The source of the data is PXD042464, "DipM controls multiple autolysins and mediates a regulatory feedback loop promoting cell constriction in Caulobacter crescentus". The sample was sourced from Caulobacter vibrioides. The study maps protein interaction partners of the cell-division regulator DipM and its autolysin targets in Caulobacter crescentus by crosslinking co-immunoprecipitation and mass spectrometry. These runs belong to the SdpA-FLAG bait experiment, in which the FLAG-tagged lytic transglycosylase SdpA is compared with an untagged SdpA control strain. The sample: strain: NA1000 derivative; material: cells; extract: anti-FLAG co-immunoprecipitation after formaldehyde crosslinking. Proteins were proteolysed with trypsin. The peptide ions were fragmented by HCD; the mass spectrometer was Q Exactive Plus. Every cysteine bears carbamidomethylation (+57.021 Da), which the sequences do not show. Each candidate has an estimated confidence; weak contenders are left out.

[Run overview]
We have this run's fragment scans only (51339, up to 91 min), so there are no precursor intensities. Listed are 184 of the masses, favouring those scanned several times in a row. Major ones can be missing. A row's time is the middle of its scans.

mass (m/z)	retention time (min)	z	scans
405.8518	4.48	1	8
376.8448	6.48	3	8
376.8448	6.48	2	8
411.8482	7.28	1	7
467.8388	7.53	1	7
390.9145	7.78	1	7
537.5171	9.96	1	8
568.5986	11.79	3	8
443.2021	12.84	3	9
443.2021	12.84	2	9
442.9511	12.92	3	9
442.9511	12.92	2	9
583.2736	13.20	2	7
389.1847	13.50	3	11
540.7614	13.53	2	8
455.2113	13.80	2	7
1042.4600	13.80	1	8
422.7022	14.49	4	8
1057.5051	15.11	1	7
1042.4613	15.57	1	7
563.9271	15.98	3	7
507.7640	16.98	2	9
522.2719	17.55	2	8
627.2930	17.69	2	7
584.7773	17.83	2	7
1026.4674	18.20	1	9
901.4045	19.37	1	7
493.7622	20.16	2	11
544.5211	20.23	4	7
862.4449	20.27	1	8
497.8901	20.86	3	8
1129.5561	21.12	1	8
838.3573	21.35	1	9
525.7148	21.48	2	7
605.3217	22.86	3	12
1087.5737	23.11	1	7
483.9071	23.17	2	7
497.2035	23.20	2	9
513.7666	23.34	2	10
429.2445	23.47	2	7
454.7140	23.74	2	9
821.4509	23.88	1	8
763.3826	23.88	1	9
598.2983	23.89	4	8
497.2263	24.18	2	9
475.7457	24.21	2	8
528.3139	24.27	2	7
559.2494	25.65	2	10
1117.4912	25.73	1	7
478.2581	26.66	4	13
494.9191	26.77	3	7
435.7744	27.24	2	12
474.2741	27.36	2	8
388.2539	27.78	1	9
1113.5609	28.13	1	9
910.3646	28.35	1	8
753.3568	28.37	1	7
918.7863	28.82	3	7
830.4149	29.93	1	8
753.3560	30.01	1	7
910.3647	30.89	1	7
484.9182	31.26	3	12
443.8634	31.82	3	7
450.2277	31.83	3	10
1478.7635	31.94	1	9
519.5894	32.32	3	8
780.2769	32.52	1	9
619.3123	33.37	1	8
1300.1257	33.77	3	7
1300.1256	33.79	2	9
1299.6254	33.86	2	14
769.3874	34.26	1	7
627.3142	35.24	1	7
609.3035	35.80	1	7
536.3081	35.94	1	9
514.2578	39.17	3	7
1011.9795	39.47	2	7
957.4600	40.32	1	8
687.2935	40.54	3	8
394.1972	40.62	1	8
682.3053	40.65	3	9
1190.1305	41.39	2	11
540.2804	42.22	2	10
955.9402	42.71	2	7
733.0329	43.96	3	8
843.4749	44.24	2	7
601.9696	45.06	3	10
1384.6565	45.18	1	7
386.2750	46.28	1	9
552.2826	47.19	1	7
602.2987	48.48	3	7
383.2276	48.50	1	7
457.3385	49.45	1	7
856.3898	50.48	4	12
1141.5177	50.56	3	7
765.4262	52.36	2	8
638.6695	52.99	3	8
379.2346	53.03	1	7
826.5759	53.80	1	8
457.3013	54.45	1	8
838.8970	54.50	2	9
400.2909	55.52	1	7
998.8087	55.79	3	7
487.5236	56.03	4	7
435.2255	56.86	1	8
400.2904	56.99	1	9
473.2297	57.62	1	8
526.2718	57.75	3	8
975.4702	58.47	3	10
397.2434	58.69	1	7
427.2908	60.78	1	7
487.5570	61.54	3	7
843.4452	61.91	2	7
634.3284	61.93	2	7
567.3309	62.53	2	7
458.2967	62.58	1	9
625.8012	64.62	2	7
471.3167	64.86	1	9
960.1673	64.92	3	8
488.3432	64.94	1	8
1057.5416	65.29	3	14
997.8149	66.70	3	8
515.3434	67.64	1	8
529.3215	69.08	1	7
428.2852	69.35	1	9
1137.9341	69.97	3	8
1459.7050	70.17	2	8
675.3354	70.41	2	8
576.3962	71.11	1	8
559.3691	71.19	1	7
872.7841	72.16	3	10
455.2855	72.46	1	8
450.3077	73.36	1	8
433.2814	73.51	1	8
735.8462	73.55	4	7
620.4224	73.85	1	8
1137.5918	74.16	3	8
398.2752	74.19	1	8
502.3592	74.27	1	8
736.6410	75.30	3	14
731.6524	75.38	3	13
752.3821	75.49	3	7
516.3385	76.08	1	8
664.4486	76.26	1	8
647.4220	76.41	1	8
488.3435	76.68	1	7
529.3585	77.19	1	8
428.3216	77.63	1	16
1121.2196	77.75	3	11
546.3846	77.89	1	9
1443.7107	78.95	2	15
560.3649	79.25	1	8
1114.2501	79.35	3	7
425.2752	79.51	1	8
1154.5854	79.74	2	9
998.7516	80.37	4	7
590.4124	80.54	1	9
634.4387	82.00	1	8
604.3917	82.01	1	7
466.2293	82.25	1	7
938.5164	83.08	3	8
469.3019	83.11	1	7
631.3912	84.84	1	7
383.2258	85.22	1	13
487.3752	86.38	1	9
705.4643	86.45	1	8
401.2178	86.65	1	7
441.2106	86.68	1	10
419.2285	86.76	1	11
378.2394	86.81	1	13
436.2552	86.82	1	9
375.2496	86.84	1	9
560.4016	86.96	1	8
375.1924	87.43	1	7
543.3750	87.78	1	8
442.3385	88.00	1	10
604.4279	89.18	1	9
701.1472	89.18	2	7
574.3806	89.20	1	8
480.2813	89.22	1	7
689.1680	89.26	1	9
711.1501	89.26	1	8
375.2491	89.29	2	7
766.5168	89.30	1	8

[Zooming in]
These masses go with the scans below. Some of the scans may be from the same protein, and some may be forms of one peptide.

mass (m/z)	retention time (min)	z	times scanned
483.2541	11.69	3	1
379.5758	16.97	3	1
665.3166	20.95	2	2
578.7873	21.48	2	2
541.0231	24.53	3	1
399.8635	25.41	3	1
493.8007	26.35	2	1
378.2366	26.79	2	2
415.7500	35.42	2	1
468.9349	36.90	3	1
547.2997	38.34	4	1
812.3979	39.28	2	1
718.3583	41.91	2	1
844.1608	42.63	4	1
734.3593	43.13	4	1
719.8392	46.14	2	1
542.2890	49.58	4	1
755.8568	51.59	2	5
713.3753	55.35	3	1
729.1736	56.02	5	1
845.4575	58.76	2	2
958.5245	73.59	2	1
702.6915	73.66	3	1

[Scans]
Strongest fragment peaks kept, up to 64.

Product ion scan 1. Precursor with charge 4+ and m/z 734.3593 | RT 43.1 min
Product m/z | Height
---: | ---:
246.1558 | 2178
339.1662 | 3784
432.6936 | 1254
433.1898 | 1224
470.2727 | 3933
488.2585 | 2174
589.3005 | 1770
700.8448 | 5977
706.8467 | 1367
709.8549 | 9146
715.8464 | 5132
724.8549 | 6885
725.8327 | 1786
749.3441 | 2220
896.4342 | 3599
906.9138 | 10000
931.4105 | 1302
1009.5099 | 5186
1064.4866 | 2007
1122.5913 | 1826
Match: YDNRFTVLLPGQTEHVDVTCTGGQAR (prob. 90%)
Protein: Uncharacterized protein (CCNA_03082, A0A0H3CDW3)
Fragment ions: {"y2": 246.1558, "y5": 488.2585, "y6": 589.3005, "y7": 749.3441, "b7": 896.4342, "y17²⁺": 906.9138, "b8": 1009.5099, "y10": 1064.4866, "b9": 1122.5913}

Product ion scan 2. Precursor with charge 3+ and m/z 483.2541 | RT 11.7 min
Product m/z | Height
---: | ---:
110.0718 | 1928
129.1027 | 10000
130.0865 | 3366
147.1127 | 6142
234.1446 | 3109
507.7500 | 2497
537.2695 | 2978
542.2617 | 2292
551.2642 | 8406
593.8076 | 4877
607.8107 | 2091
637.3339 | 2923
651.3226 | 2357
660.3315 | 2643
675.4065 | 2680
Match: RGASEREVESLSK (prob. 90%)
Protein: Sensor protein FixL (fixL, A0A0H3C7U2)
Fragment ions: {"y1-H2O": 129.1027, "y1-NH3": 130.0865, "y1": 147.1127, "y2": 234.1446, "b9²⁺": 507.7500, "b10-H2O²⁺": 542.2617, "b10²⁺": 551.2642, "b11²⁺": 607.8107, "b12²⁺": 651.3226}

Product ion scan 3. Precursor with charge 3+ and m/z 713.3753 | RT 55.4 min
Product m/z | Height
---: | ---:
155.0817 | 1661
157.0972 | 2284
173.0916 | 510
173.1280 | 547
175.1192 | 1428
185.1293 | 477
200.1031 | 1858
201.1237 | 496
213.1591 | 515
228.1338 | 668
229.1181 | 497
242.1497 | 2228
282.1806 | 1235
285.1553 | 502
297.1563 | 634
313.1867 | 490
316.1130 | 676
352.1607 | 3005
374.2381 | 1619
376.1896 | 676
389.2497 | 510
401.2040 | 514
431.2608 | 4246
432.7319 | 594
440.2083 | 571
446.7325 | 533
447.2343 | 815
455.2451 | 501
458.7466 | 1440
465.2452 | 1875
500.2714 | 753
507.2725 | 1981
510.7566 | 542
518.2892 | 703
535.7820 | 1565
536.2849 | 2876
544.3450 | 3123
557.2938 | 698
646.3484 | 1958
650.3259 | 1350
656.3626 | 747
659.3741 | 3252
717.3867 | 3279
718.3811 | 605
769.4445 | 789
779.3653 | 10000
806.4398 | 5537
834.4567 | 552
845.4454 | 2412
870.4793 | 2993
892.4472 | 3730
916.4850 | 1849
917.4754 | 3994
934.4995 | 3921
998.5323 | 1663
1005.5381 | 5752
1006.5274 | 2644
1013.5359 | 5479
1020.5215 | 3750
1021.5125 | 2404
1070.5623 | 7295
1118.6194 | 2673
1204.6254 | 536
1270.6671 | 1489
Match: VDHIAGGEIQLAQFDLGGGLK (prob. 90%)
Protein: DUF2171 domain-containing protein (CCNA_01601, A0A0H3C7U6)
Fragment ions: {"internal IA": 185.1293, "internal AQ": 200.1031, "internal DL-CO": 201.1237, "internal LGG": 228.1338, "internal DL": 229.1181, "internal IQ": 242.1497, "internal LGGG": 285.1553, "b6²⁺": 297.1563, "internal QLA": 313.1867, "b3": 352.1607, "y4": 374.2381, "internal FDL": 376.1896, "y5": 431.2608, "b9²⁺": 446.7325, "b4-H2O": 447.2343, "y9-H2O²⁺": 458.7466, "b4": 465.2452, "b10²⁺": 510.7566, "b5": 536.2849, "y6": 544.3450, "b7": 650.3259, "y7": 659.3741, "b8": 779.3653, "y8": 806.4398, "b16-H2O²⁺": 845.4454, "b9": 892.4472, "y9-H2O": 916.4850, "y9-NH3": 917.4754, "y9": 934.4995, "y10": 1005.5381, "b10": 1020.5215, "y11": 1118.6194, "b12": 1204.6254}

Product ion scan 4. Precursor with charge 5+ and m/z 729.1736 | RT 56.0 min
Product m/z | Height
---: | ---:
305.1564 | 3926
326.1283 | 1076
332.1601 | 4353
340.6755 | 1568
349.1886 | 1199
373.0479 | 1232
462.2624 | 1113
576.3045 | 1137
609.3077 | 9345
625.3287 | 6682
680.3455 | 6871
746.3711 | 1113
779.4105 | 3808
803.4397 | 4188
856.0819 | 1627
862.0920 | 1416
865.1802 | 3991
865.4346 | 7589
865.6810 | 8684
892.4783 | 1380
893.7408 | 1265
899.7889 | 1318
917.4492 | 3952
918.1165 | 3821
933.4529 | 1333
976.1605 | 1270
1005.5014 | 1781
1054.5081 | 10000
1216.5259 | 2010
Match: ALGFTNIKVDEFAKPSWSRGEESAELVAPYAMK (prob. 60%); or none of these (prob. 40%)
Protein: Carboxypeptidase Q (CCNA_02627, A0A0H3CB13), if the peptide is right
Fragment ions: {"y5²⁺": 305.1564, "y3-NH3": 332.1601, "y6²⁺": 340.6755, "y3": 349.1886, "y5": 609.3077, "y6": 680.3455, "y7": 779.4105, "b25³⁺": 917.4492, "y19²⁺": 1054.5081}

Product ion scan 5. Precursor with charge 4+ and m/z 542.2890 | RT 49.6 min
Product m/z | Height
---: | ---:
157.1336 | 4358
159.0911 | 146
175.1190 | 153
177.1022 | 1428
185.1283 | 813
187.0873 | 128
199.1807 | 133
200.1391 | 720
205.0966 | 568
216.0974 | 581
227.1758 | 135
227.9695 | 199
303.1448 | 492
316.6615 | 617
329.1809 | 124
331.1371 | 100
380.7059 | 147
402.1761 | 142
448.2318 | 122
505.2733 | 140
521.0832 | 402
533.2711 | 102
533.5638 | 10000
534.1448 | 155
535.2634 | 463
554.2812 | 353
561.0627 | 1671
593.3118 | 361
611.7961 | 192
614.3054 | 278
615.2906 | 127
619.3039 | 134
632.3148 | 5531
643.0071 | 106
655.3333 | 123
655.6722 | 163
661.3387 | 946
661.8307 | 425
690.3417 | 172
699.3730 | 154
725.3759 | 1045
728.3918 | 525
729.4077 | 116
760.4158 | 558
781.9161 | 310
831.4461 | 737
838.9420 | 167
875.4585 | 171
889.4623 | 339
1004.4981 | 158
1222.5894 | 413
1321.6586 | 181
Match: ALGFTNIKVDEFAKPSWSR (prob. 99%)
Protein: Carboxypeptidase Q (CCNA_02627, A0A0H3CB13)
Fragment ions: {"a2": 157.1336, "imm. W": 159.0911, "y1": 175.1190, "internal GF-CO": 177.1022, "b2": 185.1283, "internal AK": 200.1391, "internal GF": 205.0966, "internal TN": 216.0974, "y5²⁺": 316.6615, "internal TNI": 329.1809, "y6²⁺": 380.7059, "y3": 448.2318, "y4": 535.2634, "y9²⁺": 554.2812, "y15³⁺": 593.3118, "y10²⁺": 611.7961, "y5-H2O": 614.3054, "y5-NH3": 615.2906, "y5": 632.3148, "y11²⁺": 661.3387, "b7-H2O": 699.3730, "y12²⁺": 725.3759, "y6": 760.4158, "y13²⁺": 781.9161, "y7": 831.4461, "y14²⁺": 838.9420, "y15²⁺": 889.4623, "y10": 1222.5894, "y11": 1321.6586}

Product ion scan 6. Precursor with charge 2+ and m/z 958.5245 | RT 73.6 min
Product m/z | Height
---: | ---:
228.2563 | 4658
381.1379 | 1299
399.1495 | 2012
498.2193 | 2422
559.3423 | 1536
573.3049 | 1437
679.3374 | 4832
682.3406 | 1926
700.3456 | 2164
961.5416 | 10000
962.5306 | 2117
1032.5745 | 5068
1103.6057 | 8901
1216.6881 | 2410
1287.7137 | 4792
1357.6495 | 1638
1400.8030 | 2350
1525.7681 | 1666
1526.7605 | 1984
Match: EGETVLAIAAPYAAAVLEK (prob. 90%)
Protein: Protein-L-isoaspartate O-methyltransferase (CCNA_01378, A0A0H3C774)
Fragment ions: {"b4-H2O": 399.1495, "b5-H2O": 498.2193, "y5": 559.3423, "internal PYAAAV": 573.3049, "b7-H2O": 682.3406, "b7": 700.3456, "y9": 961.5416, "y10": 1032.5745, "y11": 1103.6057, "y12": 1216.6881, "y13": 1287.7137, "y14": 1400.8030}

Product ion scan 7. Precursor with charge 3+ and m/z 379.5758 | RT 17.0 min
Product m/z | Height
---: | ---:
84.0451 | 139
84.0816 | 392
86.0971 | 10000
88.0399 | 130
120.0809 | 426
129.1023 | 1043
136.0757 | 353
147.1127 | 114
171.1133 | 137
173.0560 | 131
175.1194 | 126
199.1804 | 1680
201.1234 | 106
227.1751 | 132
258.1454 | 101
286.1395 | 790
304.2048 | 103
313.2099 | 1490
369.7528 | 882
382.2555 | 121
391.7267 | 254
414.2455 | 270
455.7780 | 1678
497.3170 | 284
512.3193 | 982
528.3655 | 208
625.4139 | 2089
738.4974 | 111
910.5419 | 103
Match: LIGDLPKRPK (prob. 99%)
Protein: Carboxypeptidase Q (CCNA_02627, A0A0H3CB13)
Fragment ions: {"imm. K-NH3": 84.0816, "imm. L/I": 86.0971, "imm. D": 88.0399, "y1-H2O": 129.1023, "y1": 147.1127, "internal IG": 171.1133, "internal GD": 173.0560, "a2": 199.1804, "b2": 227.1751, "internal IGD": 286.1395, "y5²⁺": 313.2099, "y6²⁺": 369.7528, "y3-H2O": 382.2555, "y8²⁺": 455.7780, "y9²⁺": 512.3193, "y4": 528.3655, "y5": 625.4139, "y6": 738.4974, "y8": 910.5419}

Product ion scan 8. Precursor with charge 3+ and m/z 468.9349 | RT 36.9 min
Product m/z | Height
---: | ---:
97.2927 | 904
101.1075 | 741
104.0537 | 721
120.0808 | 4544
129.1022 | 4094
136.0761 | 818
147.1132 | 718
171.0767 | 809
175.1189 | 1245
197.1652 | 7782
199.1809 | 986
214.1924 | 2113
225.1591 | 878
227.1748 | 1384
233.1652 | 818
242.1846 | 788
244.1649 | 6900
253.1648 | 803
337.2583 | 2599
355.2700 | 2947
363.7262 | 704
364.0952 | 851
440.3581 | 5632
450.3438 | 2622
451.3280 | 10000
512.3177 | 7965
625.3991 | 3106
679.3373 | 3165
Match: IRIEITSSNFPK (prob. 90%)
Protein: Acyl esterase protein (CCNA_00989, A0A0H3C6W3)
Fragment ions: {"imm. K": 101.1075, "imm. F": 120.0808, "y1-H2O": 129.1022, "y1": 147.1132, "y2": 244.1649, "b2-NH3": 253.1648, "b6²⁺": 363.7262, "b4": 512.3177, "b5": 625.3991, "y6": 679.3373}

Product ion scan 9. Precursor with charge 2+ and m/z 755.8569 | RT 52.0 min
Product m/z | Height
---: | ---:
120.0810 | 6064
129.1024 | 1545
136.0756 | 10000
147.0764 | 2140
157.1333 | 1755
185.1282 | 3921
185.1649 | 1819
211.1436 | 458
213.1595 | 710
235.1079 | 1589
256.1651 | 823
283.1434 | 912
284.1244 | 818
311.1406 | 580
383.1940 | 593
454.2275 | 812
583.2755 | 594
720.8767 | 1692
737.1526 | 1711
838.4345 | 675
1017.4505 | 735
Match: no confident match

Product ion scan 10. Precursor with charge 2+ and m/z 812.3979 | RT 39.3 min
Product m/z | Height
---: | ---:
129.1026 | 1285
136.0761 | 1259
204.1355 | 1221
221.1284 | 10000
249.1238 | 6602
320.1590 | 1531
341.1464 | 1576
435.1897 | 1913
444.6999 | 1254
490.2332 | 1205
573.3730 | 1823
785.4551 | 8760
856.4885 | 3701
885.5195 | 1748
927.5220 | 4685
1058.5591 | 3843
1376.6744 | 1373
Match: TFADMMAAPDGALKGK (prob. 99%)
Protein: Carboxypeptidase Q (CCNA_02627, A0A0H3CB13)
Fragment ions: {"y1-H2O": 129.1026, "y2": 204.1355, "a2": 221.1284, "b2": 249.1238, "b3": 320.1590, "internal APDG": 341.1464, "b4": 435.1897, "y6": 573.3730, "y8": 785.4551, "y9": 856.4885, "y10": 927.5220, "y11": 1058.5591}

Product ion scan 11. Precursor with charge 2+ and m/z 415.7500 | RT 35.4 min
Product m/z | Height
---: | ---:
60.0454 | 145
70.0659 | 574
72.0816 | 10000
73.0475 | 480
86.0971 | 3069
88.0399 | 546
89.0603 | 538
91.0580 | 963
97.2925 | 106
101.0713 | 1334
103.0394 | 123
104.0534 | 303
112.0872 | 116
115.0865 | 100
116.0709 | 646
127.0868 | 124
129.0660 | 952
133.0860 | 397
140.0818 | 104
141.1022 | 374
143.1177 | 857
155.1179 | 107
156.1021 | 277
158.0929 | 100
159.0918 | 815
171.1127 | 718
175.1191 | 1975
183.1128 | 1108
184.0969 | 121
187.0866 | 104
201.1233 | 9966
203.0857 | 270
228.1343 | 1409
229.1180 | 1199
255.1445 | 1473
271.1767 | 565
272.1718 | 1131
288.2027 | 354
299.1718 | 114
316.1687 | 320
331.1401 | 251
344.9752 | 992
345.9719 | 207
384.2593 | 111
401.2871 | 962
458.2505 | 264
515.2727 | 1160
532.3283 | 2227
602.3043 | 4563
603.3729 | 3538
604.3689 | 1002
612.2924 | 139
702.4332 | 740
Match: GAVAMLIR (prob. 99%)
Protein: Carboxypeptidase Q (CCNA_02627, A0A0H3CB13)
Fragment ions: {"imm. V": 72.0816, "imm. L/I": 86.0971, "a2": 101.0713, "imm. M": 104.0534, "imm. R-NH3": 112.0872, "b2": 129.0660, "internal AV-CO": 143.1177, "y1-NH3": 158.0929, "internal AV": 171.1127, "y1": 175.1191, "internal AM": 203.0857, "b3": 228.1343, "y2-NH3": 271.1767, "y2": 288.2027, "b4": 299.1718, "internal AML": 316.1687, "y3-NH3": 384.2593, "y3": 401.2871, "y4": 532.3283, "y6": 702.4332}

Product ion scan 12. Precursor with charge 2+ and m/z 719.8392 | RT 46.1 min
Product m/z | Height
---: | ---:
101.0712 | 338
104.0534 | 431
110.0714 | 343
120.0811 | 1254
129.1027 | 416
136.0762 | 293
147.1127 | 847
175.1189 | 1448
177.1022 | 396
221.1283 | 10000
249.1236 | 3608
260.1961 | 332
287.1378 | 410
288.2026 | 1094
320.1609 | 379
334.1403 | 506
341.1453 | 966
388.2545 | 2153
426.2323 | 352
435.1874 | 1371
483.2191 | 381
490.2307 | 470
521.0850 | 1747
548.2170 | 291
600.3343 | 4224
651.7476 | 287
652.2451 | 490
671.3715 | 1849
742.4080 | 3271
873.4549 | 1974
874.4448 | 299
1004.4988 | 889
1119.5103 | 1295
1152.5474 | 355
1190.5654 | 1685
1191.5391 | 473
Against scan 10, the neutral mass is about 185.12 Da lighter. Shared peaks include that scan's b2, b3 and b4. Shifted by that mass: scan 10's y6 to 388.2545 (y4 here), y8 to 600.3343 (y6 here), y9 to 671.3715 (y7 here), y10 to 742.4080 (y8 here), y11 to 873.4549 (y9 here).
Match: TFADMMAAPDGALK (prob. 99%)
Protein: Carboxypeptidase Q (CCNA_02627, A0A0H3CB13)
Fragment ions: {"imm. M": 104.0534, "imm. F": 120.0811, "y1-H2O": 129.1027, "y1": 147.1127, "a2": 221.1283, "b2": 249.1236, "y2": 260.1961, "b3": 320.1609, "internal FAD": 334.1403, "internal APDG": 341.1453, "y4": 388.2545, "b4": 435.1874, "b5-H2O": 548.2170, "y6": 600.3343, "y7": 671.3715, "y8": 742.4080, "y9": 873.4549, "y10": 1004.4988, "y11": 1119.5103, "y12": 1190.5654}

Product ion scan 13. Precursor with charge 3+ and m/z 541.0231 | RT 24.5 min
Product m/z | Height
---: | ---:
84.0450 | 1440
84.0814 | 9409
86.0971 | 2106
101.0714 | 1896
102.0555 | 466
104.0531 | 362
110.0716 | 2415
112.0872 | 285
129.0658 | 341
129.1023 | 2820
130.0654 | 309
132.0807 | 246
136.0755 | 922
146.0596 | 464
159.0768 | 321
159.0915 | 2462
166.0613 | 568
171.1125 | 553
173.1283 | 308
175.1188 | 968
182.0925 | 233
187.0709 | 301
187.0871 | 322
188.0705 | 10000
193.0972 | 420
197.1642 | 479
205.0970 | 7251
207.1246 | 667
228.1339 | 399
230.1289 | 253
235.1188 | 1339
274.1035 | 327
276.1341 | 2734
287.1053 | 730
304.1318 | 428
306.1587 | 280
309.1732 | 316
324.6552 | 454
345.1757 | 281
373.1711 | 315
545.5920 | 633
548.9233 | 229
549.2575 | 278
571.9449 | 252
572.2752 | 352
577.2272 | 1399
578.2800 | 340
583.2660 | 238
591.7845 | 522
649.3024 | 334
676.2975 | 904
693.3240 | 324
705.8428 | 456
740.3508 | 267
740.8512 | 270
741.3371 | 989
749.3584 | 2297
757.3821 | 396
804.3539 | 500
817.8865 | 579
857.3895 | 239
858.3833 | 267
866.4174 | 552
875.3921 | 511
Match: no reliable match

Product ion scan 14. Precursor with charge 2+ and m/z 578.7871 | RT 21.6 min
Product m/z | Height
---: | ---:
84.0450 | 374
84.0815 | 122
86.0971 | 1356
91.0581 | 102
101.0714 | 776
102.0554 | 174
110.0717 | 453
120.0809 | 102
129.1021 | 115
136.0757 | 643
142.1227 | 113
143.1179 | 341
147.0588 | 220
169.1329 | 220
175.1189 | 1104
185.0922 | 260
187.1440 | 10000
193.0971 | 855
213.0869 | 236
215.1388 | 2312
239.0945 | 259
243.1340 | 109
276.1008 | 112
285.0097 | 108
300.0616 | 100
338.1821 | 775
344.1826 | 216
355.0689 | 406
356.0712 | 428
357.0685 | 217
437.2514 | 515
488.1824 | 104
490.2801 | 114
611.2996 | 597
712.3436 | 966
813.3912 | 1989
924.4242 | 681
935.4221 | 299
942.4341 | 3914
Match: TLESFTTRMA (prob. 35%); or none of these (prob. 65%)
Protein: Acetyltransferase, GNAT family (CCNA_00859, A0A0H3C7Z7), if the peptide is right
Fragment ions: {"imm. E-H2O": 84.0450, "imm. L/I": 86.0971, "imm. E": 102.0554, "imm. F": 120.0809, "a2": 187.1440, "b2": 215.1388, "internal LE": 243.1340, "b3": 344.1826, "y7": 813.3912, "y8-H2O": 924.4242, "y8": 942.4341}

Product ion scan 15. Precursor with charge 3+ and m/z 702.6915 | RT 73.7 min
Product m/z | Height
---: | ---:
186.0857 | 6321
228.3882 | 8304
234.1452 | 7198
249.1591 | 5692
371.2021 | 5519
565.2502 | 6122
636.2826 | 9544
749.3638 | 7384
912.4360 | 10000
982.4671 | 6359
Match: IGEPTDIANAVLYLASDESK (prob. 90%)
Protein: D-xylose 1-dehydrogenase (CCNA_00246, A0A0H3C5H2)
Fragment ions: {"internal AN": 186.0857, "y2": 234.1452, "y5": 565.2502, "y6": 636.2826, "y7": 749.3638, "y8": 912.4360, "b10": 982.4671}

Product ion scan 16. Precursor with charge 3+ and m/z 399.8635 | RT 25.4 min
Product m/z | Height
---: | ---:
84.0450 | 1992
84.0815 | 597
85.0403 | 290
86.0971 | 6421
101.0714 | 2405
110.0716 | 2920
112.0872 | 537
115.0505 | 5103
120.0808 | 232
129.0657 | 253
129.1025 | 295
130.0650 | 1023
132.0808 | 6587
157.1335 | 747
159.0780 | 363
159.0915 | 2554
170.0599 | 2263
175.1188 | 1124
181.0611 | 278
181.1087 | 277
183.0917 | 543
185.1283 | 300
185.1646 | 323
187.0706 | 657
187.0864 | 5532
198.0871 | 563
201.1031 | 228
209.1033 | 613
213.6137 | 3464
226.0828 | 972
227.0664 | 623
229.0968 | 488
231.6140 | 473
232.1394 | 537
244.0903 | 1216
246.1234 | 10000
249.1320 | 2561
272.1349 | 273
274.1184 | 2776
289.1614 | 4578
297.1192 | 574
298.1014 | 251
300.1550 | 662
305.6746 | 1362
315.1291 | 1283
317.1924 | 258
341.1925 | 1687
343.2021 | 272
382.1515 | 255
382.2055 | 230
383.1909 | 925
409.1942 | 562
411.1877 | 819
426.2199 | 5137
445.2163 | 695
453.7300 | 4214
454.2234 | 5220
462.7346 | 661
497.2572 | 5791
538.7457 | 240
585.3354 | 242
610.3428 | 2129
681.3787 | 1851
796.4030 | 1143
Match: SWQDALAHGGR (prob. 99%)
Protein: Protein-L-isoaspartate O-methyltransferase (CCNA_01378, A0A0H3C774)
Fragment ions: {"imm. Q-NH3": 84.0450, "imm. L/I": 86.0971, "imm. Q": 101.0714, "imm. H": 110.0716, "imm. R-NH3": 112.0872, "internal GG": 115.0505, "internal AL-CO": 157.1335, "internal DA-CO": 159.0780, "imm. W": 159.0915, "y1": 175.1188, "internal AH-CO": 181.1087, "internal AL": 185.1283, "internal DA": 187.0706, "internal AH": 209.1033, "y4²⁺": 213.6137, "y2": 232.1394, "internal QD": 244.0903, "a2": 246.1234, "y5²⁺": 249.1320, "y3-NH3": 272.1349, "b2": 274.1184, "y3": 289.1614, "internal DAL": 300.1550, "y6²⁺": 305.6746, "internal QDA": 315.1291, "y7²⁺": 341.1925, "y4-NH3": 409.1942, "y4": 426.2199, "y9-H2O²⁺": 453.7300, "y9-NH3²⁺": 454.2234, "y9²⁺": 462.7346, "y5": 497.2572, "y6": 610.3428, "y7": 681.3787, "y8": 796.4030}

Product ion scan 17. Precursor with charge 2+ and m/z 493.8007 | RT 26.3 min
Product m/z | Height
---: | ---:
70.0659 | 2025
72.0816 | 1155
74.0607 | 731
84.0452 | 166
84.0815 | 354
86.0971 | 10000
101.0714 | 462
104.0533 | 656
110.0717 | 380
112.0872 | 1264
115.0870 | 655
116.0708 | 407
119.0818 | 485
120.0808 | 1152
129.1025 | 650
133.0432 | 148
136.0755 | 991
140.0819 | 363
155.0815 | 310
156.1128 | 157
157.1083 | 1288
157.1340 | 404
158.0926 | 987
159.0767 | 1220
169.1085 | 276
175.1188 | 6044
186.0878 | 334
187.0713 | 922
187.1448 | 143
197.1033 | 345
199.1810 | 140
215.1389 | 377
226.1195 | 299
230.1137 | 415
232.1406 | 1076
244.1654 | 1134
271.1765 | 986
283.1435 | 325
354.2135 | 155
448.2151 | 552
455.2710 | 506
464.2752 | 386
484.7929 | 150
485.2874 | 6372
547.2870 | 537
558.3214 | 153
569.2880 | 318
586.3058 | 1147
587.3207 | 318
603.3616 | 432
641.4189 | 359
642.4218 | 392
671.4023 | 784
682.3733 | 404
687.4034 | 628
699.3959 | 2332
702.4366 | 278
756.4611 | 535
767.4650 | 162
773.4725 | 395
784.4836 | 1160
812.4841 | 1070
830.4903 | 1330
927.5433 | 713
Relative to scan 11, this peptide measures about 156.10 Da heavier. The peaks in common include scan 11's y1 and y6. Moved by the same mass: scan 11's b4 to 455.2710 (b5 here).
Match: RGAVAMLIR (prob. 99%)
Protein: Carboxypeptidase Q (CCNA_02627, A0A0H3CB13)
Fragment ions: {"imm. V": 72.0816, "imm. L/I": 86.0971, "imm. M": 104.0533, "imm. R-NH3": 112.0872, "y1-H2O": 157.1083, "y1-NH3": 158.0926, "y1": 175.1188, "b2-NH3": 197.1033, "y2-NH3": 271.1765, "b5": 455.2710, "p-H2O²⁺": 484.7929, "p-NH3²⁺": 485.2874, "a6": 558.3214, "b6-NH3": 569.2880, "b6": 586.3058, "y5": 603.3616, "a7": 671.4023, "b7-NH3": 682.3733, "b7": 699.3959, "y6": 702.4366, "y7": 773.4725, "a8": 784.4836, "b8": 812.4841, "y8": 830.4903}

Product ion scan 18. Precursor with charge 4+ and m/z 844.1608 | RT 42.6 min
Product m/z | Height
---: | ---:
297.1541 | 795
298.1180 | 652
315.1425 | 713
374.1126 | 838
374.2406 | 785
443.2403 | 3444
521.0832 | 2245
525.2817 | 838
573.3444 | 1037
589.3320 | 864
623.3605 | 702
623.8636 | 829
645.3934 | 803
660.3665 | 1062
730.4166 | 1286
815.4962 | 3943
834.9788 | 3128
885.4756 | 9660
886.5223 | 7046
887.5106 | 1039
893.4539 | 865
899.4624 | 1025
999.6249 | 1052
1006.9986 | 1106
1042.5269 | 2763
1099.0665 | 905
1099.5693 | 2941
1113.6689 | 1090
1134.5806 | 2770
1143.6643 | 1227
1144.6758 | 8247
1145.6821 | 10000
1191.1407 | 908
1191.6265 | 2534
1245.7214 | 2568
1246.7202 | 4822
Match: GCSSSAEWQLALAAQNHPAHAAMVPQASGAGIGK (prob. 90%)
Protein: Acyl esterase protein (CCNA_00989, A0A0H3C6W3)
Fragment ions: {"internal PQA": 297.1541, "b4-H2O": 374.1126, "y4": 374.2406, "y10²⁺": 443.2403, "y7": 589.3320, "y8": 660.3665, "y10": 885.4756, "y21²⁺": 1006.9986, "y22²⁺": 1042.5269, "y23²⁺": 1099.0665, "y24²⁺": 1134.5806, "y25²⁺": 1191.1407}

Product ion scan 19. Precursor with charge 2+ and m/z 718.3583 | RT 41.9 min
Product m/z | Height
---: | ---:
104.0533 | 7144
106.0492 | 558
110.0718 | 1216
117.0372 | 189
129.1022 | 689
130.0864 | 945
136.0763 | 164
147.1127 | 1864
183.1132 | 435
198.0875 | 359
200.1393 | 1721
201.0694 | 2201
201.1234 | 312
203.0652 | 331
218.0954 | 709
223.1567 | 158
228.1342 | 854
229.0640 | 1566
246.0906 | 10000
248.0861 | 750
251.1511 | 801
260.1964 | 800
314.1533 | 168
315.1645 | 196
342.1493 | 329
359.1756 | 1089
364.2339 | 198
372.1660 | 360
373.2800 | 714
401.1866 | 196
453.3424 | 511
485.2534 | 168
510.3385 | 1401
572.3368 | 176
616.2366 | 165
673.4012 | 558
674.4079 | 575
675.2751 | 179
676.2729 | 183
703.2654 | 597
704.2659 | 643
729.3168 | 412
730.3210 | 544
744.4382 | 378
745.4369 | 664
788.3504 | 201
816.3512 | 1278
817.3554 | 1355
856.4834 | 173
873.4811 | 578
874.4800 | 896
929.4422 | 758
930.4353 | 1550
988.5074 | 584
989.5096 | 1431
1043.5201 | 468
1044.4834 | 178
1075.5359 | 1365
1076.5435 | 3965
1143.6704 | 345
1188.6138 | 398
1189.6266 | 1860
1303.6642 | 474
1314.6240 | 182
Match: none found
Several fragments fit a peptide of similar m/z: MNLSDEAYHLIK, 2+, precursor 717.36. Ions: y1 147.1127, b2 246.0906, y2 260.1964, b3 359.1756, y3 373.2800, y4 510.3385, y5 673.4012, y6 744.4382, y7 873.4811, y8 988.5074, y9 1075.5359

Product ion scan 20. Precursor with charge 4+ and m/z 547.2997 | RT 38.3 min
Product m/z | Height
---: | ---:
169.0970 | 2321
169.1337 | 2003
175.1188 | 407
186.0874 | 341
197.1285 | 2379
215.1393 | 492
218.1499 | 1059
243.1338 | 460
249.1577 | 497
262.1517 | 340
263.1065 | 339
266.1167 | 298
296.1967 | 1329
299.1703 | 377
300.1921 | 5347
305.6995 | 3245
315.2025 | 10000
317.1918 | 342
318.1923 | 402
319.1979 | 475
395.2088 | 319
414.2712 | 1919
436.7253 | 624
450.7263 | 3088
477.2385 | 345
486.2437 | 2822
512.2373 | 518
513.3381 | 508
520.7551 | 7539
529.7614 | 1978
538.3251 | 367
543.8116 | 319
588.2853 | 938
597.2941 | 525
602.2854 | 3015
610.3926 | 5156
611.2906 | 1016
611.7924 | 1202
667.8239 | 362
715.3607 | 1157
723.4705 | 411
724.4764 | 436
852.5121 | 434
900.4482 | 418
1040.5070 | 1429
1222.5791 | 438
Match: NAIHHAAGQASYIELPVVPAK (prob. 99%)
Protein: Acyl esterase protein (CCNA_00989, A0A0H3C6W3)
Fragment ions: {"internal PA": 169.0970, "internal PV-CO": 169.1337, "b2": 186.0874, "internal PV": 197.1285, "internal IE-CO": 215.1393, "y2": 218.1499, "internal IE": 243.1338, "internal PVV": 296.1967, "b3": 299.1703, "y6²⁺": 305.6995, "y3": 315.2025, "y4": 414.2712, "b9²⁺": 450.7263, "b10-H2O²⁺": 477.2385, "b10²⁺": 486.2437, "y5": 513.3381, "b11-H2O²⁺": 520.7551, "b11²⁺": 529.7614, "b12-H2O²⁺": 602.2854, "y6": 610.3926, "b12²⁺": 611.2906, "b12²⁺ isotope": 611.7924, "b13²⁺": 667.8239, "b7": 715.3607, "y7": 723.4705, "y8": 852.5121, "b9": 900.4482, "b11-H2O": 1040.5070}

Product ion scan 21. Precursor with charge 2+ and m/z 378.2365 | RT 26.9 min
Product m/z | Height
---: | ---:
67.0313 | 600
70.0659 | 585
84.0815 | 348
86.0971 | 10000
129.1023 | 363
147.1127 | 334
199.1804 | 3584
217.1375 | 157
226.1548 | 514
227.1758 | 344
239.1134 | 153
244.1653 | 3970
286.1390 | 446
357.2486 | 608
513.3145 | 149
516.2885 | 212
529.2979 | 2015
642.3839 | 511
Relative to scan 7, the neutral mass is about 381.25 Da lighter. Recurring here: scan 7's b2 and y1. Moved by the same mass: that scan's y5 to 244.1653 (y2 here), y6 to 357.2486 (y3 here), y8 to 529.2979 (y5 here).
Match: LIGDLPK (prob. 99%)
Protein: Carboxypeptidase Q (CCNA_02627, A0A0H3CB13)
Fragment ions: {"imm. P": 70.0659, "imm. K-NH3": 84.0815, "imm. L/I": 86.0971, "y1-H2O": 129.1023, "y1": 147.1127, "a2": 199.1804, "y2-H2O": 226.1548, "b2": 227.1758, "y2": 244.1653, "internal IGD": 286.1390, "y3": 357.2486, "y5": 529.2979, "y6": 642.3839}

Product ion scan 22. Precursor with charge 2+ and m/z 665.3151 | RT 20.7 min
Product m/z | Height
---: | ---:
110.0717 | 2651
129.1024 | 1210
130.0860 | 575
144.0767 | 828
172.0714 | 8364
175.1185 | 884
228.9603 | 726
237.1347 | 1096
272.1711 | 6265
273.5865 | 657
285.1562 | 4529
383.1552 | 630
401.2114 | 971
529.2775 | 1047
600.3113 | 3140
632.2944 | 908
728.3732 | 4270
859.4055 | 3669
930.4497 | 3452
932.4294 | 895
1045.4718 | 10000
Match: NGIDAMQAQEPR (prob. 99%)
Protein: Sensor protein FixL (fixL, A0A0H3C7U2)
Fragment ions: {"a2": 144.0767, "b2": 172.0714, "y1": 175.1185, "y2": 272.1711, "b3": 285.1562, "b4-NH3": 383.1552, "y3": 401.2114, "y4": 529.2775, "y5": 600.3113, "y6": 728.3732, "y7": 859.4055, "y8": 930.4497, "y9": 1045.4718}

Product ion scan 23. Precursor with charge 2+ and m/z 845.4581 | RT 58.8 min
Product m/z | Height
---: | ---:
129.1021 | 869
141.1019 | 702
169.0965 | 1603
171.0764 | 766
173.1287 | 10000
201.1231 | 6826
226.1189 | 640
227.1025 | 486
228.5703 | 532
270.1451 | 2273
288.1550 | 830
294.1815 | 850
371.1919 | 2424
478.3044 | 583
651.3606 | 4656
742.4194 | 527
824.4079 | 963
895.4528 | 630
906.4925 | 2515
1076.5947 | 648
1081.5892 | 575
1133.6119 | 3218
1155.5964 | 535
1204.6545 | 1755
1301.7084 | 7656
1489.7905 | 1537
Match: TVSTPAGGIEAEVALFK (prob. 99%)
Protein: Carboxypeptidase Q (CCNA_02627, A0A0H3CB13)
Fragment ions: {"y1-H2O": 129.1021, "internal PA-CO": 141.1019, "internal PA": 169.0965, "a2": 173.1287, "b2": 201.1231, "internal PAG": 226.1189, "b3-H2O": 270.1451, "b3": 288.1550, "y2": 294.1815, "b4-H2O": 371.1919, "y4": 478.3044, "y13²⁺": 651.3606, "b10-H2O": 895.4528, "y8": 906.4925, "y10": 1076.5947, "y11": 1133.6119, "y12": 1204.6545, "y13": 1301.7084, "y15": 1489.7905}

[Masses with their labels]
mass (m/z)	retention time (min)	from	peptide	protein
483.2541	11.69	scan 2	RGASEREVESLSK	fixL
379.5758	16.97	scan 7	LIGDLPKRPK	Carboxypeptidase Q (A0A0H3CB13)
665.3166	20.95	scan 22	NGIDAMQAQEPR	fixL
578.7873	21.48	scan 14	TLESFTTRMA (only a guess)	Acetyltransferase, GNAT family (A0A0H3C7Z7), if the peptide is right
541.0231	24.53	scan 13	not assigned	-
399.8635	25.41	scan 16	SWQDALAHGGR	Protein-L-isoaspartate O-methyltransferase (A0A0H3C774)
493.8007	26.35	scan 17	RGAVAMLIR	Carboxypeptidase Q (A0A0H3CB13)
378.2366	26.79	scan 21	LIGDLPK	Carboxypeptidase Q (A0A0H3CB13)
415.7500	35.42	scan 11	GAVAMLIR	Carboxypeptidase Q (A0A0H3CB13)
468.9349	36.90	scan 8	IRIEITSSNFPK	Acyl esterase protein (A0A0H3C6W3)
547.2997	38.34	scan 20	NAIHHAAGQASYIELPVVPAK	Acyl esterase protein (A0A0H3C6W3)
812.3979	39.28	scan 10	TFADMMAAPDGALKGK	Carboxypeptidase Q (A0A0H3CB13)
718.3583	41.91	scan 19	not assigned	-
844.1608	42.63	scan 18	GCSSSAEWQLALAAQNHPAHAAMVPQASGAGIGK	Acyl esterase protein (A0A0H3C6W3)
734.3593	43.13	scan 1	YDNRFTVLLPGQTEHVDVTCTGGQAR	Uncharacterized protein (A0A0H3CDW3)
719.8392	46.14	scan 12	TFADMMAAPDGALK	Carboxypeptidase Q (A0A0H3CB13)
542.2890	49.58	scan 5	ALGFTNIKVDEFAKPSWSR	Carboxypeptidase Q (A0A0H3CB13)
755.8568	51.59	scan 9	not assigned	-
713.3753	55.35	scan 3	VDHIAGGEIQLAQFDLGGGLK	DUF2171 domain-containing protein (A0A0H3C7U6)
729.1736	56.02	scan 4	ALGFTNIKVDEFAKPSWSRGEESAELVAPYAMK (uncertain)	Carboxypeptidase Q (A0A0H3CB13), if the peptide is right
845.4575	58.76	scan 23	TVSTPAGGIEAEVALFK	Carboxypeptidase Q (A0A0H3CB13)
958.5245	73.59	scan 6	EGETVLAIAAPYAAAVLEK	Protein-L-isoaspartate O-methyltransferase (A0A0H3C774)
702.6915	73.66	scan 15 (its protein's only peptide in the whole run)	IGEPTDIANAVLYLASDESK	D-xylose 1-dehydrogenase (A0A0H3C5H2) (rests on one peptide)

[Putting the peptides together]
- Scans 2 and 22: 2 peptides of Sensor protein FixL (fixL, A0A0H3C7U2). These scans cover residues 328-340 and 388-399 of its 495 residues.
- Scans 5, 7, 10, 11, 12, 17, 21 and 23: 8 peptides of Carboxypeptidase Q (CCNA_02627, A0A0H3CB13). These scans cover residues 76-94, 117-149, 183-191 and 302-311 of its 467 residues. Scan 4 may belong here too.
- Scans 6 and 16: 2 peptides of Protein-L-isoaspartate O-methyltransferase (CCNA_01378, A0A0H3C774). These scans cover residues 79-97 and 133-143 of its 190 residues.
- Scans 8, 18 and 20: 3 peptides of Acyl esterase protein (CCNA_00989, A0A0H3C6W3). These scans cover residues 149-182, 580-591 and 613-633 of its 633 residues.